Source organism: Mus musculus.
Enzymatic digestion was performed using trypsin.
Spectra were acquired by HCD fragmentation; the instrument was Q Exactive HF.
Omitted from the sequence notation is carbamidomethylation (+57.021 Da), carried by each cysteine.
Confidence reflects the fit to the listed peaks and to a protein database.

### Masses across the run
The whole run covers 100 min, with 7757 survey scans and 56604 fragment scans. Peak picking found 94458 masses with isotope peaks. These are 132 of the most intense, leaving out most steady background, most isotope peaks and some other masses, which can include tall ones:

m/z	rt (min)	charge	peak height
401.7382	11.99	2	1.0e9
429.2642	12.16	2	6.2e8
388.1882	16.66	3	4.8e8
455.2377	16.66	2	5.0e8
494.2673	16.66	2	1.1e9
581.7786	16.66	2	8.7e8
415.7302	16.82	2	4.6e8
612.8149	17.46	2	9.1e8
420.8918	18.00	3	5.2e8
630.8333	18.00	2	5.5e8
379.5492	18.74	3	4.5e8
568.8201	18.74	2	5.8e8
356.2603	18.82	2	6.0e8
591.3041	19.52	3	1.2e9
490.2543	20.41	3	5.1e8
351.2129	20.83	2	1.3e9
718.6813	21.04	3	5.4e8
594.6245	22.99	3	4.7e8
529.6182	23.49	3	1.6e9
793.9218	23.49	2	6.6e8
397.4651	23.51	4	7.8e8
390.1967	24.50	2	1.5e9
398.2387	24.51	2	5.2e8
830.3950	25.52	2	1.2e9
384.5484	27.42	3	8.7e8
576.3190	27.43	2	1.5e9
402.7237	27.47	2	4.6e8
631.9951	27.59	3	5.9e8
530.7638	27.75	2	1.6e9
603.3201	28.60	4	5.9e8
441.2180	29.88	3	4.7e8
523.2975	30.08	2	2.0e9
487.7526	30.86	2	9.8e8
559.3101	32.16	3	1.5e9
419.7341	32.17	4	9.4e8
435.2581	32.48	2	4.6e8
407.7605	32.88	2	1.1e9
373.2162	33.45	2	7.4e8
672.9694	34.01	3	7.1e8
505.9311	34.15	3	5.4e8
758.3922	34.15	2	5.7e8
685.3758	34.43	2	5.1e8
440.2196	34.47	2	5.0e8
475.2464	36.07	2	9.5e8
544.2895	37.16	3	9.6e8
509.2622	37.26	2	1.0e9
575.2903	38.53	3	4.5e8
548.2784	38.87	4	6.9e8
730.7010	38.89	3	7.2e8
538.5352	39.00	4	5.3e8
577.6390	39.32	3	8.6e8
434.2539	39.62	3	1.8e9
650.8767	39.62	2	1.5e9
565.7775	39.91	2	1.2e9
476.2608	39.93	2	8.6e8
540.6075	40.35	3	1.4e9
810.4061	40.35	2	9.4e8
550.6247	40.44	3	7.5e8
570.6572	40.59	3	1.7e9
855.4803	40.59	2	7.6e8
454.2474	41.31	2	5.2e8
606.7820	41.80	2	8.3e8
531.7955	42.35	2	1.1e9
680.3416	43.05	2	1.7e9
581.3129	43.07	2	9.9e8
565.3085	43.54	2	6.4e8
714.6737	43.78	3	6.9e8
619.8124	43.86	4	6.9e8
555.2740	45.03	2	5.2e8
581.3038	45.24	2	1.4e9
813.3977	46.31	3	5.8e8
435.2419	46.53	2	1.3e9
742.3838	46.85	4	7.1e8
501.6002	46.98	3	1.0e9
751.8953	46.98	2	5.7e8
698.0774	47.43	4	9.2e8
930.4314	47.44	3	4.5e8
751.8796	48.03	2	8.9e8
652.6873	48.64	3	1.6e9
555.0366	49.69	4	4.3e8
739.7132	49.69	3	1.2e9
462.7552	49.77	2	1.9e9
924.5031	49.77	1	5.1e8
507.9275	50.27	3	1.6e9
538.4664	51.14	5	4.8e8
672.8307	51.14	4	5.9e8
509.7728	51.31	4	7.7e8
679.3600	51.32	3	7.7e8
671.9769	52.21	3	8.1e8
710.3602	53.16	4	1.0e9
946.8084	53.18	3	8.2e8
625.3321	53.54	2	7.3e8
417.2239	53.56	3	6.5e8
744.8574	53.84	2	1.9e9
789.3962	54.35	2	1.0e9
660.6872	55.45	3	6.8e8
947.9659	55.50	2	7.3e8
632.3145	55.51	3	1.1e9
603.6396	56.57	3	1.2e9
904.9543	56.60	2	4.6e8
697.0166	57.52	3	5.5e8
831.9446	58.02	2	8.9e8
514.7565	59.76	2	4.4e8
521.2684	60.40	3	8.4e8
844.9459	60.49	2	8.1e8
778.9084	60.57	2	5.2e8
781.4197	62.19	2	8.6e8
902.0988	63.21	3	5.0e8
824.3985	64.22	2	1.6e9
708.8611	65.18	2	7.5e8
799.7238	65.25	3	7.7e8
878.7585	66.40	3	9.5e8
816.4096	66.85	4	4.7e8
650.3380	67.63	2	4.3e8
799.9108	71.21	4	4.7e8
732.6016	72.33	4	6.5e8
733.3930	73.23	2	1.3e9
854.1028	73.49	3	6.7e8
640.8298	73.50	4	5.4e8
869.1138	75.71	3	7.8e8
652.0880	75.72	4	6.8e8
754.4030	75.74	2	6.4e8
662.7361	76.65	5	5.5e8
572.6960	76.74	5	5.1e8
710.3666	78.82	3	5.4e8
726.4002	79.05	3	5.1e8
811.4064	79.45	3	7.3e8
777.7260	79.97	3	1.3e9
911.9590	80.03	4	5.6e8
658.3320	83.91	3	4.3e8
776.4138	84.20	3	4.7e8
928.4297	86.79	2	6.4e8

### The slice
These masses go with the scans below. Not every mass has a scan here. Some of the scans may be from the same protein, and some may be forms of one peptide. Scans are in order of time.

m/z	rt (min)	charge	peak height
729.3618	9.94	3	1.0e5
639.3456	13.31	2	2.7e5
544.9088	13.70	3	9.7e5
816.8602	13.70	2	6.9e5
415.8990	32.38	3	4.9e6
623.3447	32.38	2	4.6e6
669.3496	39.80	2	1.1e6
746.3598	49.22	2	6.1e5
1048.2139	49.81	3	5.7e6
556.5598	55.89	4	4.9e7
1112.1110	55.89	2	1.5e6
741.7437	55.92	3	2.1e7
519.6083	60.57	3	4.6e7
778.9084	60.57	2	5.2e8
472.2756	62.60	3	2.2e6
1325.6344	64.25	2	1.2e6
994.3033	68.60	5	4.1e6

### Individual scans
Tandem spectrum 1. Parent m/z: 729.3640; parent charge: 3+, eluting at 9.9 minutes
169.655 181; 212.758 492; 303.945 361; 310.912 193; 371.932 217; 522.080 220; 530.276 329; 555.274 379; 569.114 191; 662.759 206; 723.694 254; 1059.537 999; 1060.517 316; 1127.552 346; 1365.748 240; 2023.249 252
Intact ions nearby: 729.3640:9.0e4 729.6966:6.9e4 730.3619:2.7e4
ID: unidentified

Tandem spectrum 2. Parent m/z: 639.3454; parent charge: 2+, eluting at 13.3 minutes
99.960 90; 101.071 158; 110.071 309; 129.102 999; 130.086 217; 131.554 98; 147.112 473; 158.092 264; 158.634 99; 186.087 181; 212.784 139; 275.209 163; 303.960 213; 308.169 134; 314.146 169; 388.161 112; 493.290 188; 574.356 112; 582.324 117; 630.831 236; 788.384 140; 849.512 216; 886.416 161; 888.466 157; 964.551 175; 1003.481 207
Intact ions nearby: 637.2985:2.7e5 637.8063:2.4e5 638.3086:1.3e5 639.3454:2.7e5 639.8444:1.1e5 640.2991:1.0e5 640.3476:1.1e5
ID: NAQDFKEAVKK - 0.99
Protein: Collagen alpha-1(VI) chain (Col6a1, Q04857)
Fragment matches: 101.071 -> immonium Q | 129.102 -> y1-H2O | 130.086 -> y1-NH3 | 147.112 -> y1 | 158.092 -> a2 | 186.087 -> b2 | 275.209 -> y2 | 314.146 -> b3 | 574.356 -> y5 | 582.324 -> y10++ | 630.831 -> parent-NH3++ | 849.512 -> y7 | 886.416 -> b8-H2O | 964.551 -> y8 | 1003.481 -> b9

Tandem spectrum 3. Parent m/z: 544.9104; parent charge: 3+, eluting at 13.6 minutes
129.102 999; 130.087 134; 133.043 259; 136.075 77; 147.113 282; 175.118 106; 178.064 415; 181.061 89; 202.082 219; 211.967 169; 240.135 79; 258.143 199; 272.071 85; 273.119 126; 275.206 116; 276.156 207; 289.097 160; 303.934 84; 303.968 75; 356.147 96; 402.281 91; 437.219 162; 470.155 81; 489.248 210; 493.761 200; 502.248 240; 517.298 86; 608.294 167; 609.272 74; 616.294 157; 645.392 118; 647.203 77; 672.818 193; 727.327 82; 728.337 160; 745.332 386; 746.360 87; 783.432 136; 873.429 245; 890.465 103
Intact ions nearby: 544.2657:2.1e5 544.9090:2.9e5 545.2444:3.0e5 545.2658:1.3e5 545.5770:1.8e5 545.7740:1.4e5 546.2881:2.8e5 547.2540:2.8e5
ID: CQEGGDIKENPEEK - 0.99
Protein: Junctophilin-1 (Jph1, Q9ET80)
Fragment matches: 129.102 -> y1-H2O | 130.087 -> y1-NH3 | 133.043 -> a1 | 147.113 -> y1 | 258.143 -> y2-H2O | 272.071 -> b2-NH3 | 276.156 -> y2 | 289.097 -> b2 | 356.147 -> internal PEE | 437.219 -> y7++ | 493.761 -> y8++ | 502.248 -> y4 | 608.294 -> y11++ | 616.294 -> y5 | 647.203 -> b6 | 672.818 -> y12++ | 727.327 -> y6-H2O | 728.337 -> y13-NH3++ | 745.332 -> y6 | 873.429 -> y7

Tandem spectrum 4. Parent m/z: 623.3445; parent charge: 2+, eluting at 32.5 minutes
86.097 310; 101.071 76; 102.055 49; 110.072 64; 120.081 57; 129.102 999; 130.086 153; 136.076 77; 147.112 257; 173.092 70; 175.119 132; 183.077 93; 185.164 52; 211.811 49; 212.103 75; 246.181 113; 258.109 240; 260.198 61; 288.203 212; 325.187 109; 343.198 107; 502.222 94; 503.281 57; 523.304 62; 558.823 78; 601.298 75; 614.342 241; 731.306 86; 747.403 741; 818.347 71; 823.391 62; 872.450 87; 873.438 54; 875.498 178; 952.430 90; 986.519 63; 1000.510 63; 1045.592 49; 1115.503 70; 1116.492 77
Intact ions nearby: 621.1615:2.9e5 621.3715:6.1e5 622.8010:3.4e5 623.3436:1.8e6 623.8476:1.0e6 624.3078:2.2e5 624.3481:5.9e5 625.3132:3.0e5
ID: EAGLKPFEQVK - 0.99
Protein: Long-chain-fatty-acid--CoA ligase 1 (Acsl1, P41216)
Fragment matches: 86.097 -> immonium L/I | 101.071 -> immonium Q | 102.055 -> a1 | 120.081 -> immonium F | 129.102 -> y1-H2O | 130.086 -> y1-NH3 | 147.112 -> y1 | 173.092 -> a2 | 183.077 -> b2-H2O | 246.181 -> y2 | 258.109 -> b3 | 503.281 -> y4 | 523.304 -> y9++ | 558.823 -> y10++ | 601.298 -> internal PFEQV | 614.342 -> parent-H2O++ | 747.403 -> y6 | 872.450 -> b8 | 875.498 -> y7 | 1000.510 -> b9

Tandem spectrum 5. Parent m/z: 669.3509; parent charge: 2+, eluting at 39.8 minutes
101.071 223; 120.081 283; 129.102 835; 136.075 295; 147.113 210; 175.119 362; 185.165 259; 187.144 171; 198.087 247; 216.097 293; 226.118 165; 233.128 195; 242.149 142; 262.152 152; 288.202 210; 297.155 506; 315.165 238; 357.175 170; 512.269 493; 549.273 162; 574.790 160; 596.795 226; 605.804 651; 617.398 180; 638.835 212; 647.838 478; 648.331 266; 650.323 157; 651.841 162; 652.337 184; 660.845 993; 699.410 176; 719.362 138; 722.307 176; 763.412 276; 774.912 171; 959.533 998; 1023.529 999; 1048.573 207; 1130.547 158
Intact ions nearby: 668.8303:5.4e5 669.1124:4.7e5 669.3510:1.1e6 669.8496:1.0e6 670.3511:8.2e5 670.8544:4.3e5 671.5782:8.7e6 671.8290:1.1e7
ID: QSVPYGM[+15.9949]ATVIR - 0.90
Protein: Junctophilin-1 (Jph1, Q9ET80)
Fragment matches: 101.071 -> a1 | 136.075 -> immonium Y | 175.119 -> y1 | 198.087 -> b2-H2O | 216.097 -> b2 | 288.202 -> y2 | 297.155 -> b3-H2O | 315.165 -> b3 | 512.269 -> y9++ | 699.410 -> y7-CH4SO | 763.412 -> y7 | 959.533 -> y9-CH4SO | 1023.529 -> y9

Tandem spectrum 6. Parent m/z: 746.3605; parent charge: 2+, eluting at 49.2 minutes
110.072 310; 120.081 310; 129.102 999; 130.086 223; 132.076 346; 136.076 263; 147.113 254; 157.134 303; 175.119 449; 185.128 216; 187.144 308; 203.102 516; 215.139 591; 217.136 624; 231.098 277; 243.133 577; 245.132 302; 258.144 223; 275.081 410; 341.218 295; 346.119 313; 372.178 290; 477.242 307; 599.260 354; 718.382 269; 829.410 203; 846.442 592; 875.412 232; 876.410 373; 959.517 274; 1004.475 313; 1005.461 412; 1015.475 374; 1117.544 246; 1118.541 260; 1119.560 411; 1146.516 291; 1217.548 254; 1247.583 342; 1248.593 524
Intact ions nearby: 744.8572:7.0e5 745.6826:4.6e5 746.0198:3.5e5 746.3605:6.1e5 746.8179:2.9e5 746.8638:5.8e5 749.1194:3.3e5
ID: MIEDNKENKENK - 0.90
Protein: Tryptophan 5-hydroxylase 1 (Tph1, P17532)
Fragment matches: 129.102 -> y1-H2O | 130.086 -> y1-NH3 | 147.113 -> y1 | 217.136 -> a2 | 245.132 -> b2 | 1118.541 -> y9 | 1247.583 -> y10 | 1248.593 -> y10 M+1
Probable co-eluting peptide: NCAMADESVYGFK (2+), giving 275.081 -> b2 | 346.119 -> b3 | 829.410 -> y7 | 1015.475 -> y9 | 1146.516 -> y10 | 1217.548 -> y11

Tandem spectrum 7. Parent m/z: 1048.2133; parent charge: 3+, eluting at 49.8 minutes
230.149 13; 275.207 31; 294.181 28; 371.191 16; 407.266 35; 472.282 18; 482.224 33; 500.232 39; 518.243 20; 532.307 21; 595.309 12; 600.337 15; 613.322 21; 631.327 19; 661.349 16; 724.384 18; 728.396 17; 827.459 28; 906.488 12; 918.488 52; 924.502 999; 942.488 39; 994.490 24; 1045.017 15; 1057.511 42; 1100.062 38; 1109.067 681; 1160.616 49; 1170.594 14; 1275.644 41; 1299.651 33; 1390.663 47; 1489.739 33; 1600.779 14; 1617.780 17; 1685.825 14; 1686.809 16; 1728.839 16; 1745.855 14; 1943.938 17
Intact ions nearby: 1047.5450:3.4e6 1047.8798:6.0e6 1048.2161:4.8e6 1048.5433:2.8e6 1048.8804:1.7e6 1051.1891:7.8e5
ID: EQELTFLLETREKEVHDLQEQVTVTK - 0.60
Protein: Synaptonemal complex protein 1 (Sycp1, Q62209), if the peptide is right
Fragment matches: 230.149 -> y2-H2O | 482.224 -> b4-H2O | 500.232 -> b4 | 827.459 -> y14++ | 1160.616 -> y10 | 1489.739 -> b12

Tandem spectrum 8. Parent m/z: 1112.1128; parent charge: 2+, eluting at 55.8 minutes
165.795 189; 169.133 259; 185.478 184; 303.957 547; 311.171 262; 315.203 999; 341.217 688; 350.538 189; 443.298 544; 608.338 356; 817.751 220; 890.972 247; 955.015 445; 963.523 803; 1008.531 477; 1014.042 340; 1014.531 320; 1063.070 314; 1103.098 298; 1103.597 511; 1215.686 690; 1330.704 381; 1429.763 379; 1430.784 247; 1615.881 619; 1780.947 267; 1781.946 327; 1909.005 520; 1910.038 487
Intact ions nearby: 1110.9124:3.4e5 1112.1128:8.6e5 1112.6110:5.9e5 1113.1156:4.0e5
ID: VPTPNVSVVDLTCRLEKPAK - 0.90
Protein: Glyceraldehyde-3-phosphate dehydrogenase (Gapdh, P16858)
Fragment matches: 169.133 -> a2 | 311.171 -> internal PNV | 315.203 -> y3 | 443.298 -> y4 | 608.338 -> b6 | 890.972 -> b16++ | 955.015 -> b17++ | 963.523 -> y17++ | 1008.531 -> b10 | 1014.042 -> y18++ | 1103.098 -> parent-H2O++ | 1103.597 -> parent-NH3++ | 1215.686 -> y10 | 1330.704 -> y11 | 1429.763 -> y12 | 1615.881 -> y14 | 1780.947 -> b16 | 1781.946 -> b16 M+1 | 1909.005 -> b17

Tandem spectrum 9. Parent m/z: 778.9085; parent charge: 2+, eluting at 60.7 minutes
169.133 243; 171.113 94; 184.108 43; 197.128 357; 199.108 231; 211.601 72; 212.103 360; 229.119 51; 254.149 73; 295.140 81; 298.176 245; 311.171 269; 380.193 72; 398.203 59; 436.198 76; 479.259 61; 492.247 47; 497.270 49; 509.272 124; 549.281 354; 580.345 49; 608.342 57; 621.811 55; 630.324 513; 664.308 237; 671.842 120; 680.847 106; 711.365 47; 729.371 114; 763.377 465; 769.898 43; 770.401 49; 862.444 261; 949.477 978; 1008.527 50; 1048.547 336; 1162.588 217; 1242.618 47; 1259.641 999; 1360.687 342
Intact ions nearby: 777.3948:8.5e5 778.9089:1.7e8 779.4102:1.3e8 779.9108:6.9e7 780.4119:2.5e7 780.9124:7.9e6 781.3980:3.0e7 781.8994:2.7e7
Compared with scan 8, the neutral mass is about 666.41 Da lighter. The peaks in common include that scan's b6 and b10. Moved by the same mass, divided by the ion's charge: scan 8's y10 to 549.281 (y4 here), y11 to 664.308 (y5 here), y14 to 949.477 (y8 here), y17++ to 630.324 (y11++ here), y18++ to 680.847 (y12++ here).
ID: VPTPNVSVVDLTCR - 0.99
Protein: Glyceraldehyde-3-phosphate dehydrogenase (Gapdh, P16858) (or a close relative)
Fragment matches: 169.133 -> a2 | 171.113 -> internal PT-CO | 184.108 -> internal PN-CO | 197.128 -> b2 | 199.108 -> internal PT | 212.103 -> internal PN | 229.119 -> internal DL | 298.176 -> b3 | 311.171 -> internal PNV | 398.203 -> internal PNVS | 436.198 -> y3 | 492.247 -> b5-NH3 | 497.270 -> internal PNVSV | 509.272 -> b5 | 549.281 -> y4 | 580.345 -> a6 | 608.342 -> b6 | 621.811 -> y11-NH3++ | 630.324 -> y11++ | 664.308 -> y5 | 671.842 -> y12-H2O++ | 680.847 -> y12++ | 729.371 -> y13++ | 763.377 -> y6 | 769.898 -> parent-H2O++ | 770.401 -> parent-NH3++ | 862.444 -> y7 | 949.477 -> y8 | 1008.527 -> b10 | 1048.547 -> y9 | 1162.588 -> y10 | 1242.618 -> y11-NH3 | 1259.641 -> y11 | 1360.687 -> y12

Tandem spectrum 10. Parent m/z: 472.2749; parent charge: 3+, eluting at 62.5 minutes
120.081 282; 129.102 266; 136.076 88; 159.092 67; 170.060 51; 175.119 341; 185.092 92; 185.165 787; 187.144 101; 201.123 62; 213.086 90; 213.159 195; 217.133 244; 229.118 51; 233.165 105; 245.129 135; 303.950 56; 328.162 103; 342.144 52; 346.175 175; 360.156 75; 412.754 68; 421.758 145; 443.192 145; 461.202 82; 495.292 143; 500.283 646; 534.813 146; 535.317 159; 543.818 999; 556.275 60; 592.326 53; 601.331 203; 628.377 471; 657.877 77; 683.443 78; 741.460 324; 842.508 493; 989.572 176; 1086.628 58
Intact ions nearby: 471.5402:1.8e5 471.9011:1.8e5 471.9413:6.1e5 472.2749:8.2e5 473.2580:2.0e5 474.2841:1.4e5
ID: VLDPFTIKPLDR at M+1 - 0.90
Protein: Transketolase (Tkt, P40142)
Fragment matches: 120.081 -> immonium F | 175.119 -> y1 | 185.092 -> internal DP-CO | 185.165 -> a2 | 201.123 -> internal LD-CO | 213.086 -> internal DP | 213.159 -> b2 | 217.133 -> internal PF-CO | 229.118 -> internal LD | 245.129 -> internal PF | 328.162 -> internal PFT-H2O | 346.175 -> internal PFT | 360.156 -> internal DPF | 412.754 -> y7-H2O++ | 421.758 -> y7++ | 461.202 -> internal DPFT | 495.292 -> y8++ | 500.283 -> y4 | 534.813 -> y9-H2O++ | 535.317 -> y9-H2O++ M+1 | 543.818 -> y9++ | 592.326 -> y10-H2O++ | 601.331 -> y10++ | 628.377 -> y5 | 657.877 -> y11++ | 741.460 -> y6 | 842.508 -> y7 | 989.572 -> y8 | 1086.628 -> y9

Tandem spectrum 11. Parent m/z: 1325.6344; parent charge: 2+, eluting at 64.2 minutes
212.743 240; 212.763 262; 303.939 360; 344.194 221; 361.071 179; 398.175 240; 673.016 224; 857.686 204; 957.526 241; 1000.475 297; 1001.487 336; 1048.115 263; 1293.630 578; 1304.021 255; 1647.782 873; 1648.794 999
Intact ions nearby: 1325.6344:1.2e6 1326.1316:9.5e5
ID: EARGKEEAEVEAQGLETQDWTGSK at M+2 - 0.50
Protein: RIKEN cDNA 4930407I10 gene (4930407I10Rik, D3Z5T8), if the peptide is right
Fragment matches: 1000.475 -> b9 | 1001.487 -> b9 M+1 | 1648.794 -> y15

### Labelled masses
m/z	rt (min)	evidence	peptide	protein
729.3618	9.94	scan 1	not assigned	-
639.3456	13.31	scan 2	NAQDFKEAVKK	Col6a1
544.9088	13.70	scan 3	CQEGGDIKENPEEK	Jph1
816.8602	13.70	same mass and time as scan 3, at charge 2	CQEGGDIKENPEEK	Jph1
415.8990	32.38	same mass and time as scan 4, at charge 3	EAGLKPFEQVK	Acsl1
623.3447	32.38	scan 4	EAGLKPFEQVK	Acsl1
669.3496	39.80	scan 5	QSVPYGM[+15.9949]ATVIR	Jph1
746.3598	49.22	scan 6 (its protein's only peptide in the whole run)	MIEDNKENKENK	Tph1 (rests on one peptide)
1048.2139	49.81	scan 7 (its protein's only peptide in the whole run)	EQELTFLLETREKEVHDLQEQVTVTK (uncertain)	Sycp1, if the peptide is right (rests on one peptide)
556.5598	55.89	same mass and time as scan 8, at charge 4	VPTPNVSVVDLTCRLEKPAK	Gapdh
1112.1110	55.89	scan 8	VPTPNVSVVDLTCRLEKPAK	Gapdh
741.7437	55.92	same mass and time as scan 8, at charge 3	VPTPNVSVVDLTCRLEKPAK	Gapdh
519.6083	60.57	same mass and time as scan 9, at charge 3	VPTPNVSVVDLTCR	Gapdh (or a close relative)
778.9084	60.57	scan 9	VPTPNVSVVDLTCR	Gapdh (or a close relative)
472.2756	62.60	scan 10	VLDPFTIKPLDR at M+1	Tkt
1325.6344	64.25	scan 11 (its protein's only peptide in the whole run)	EARGKEEAEVEAQGLETQDWTGSK at M+2 (only a guess)	RIKEN cDNA 4930407I10 gene (D3Z5T8), if the peptide is right (rests on one peptide)
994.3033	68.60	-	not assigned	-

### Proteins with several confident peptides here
- Scans 3 and 5: 2 peptides of Junctophilin-1 (Jph1, Q9ET80). These scans cover residues 145-156 and 428-441 of its 660 residues.
- Scans 8 and 9: 2 peptides of Glyceraldehyde-3-phosphate dehydrogenase (Gapdh, P16858). These scans cover residues 233-252 of its 333 residues. 1 of the peptides could also come from a close relative.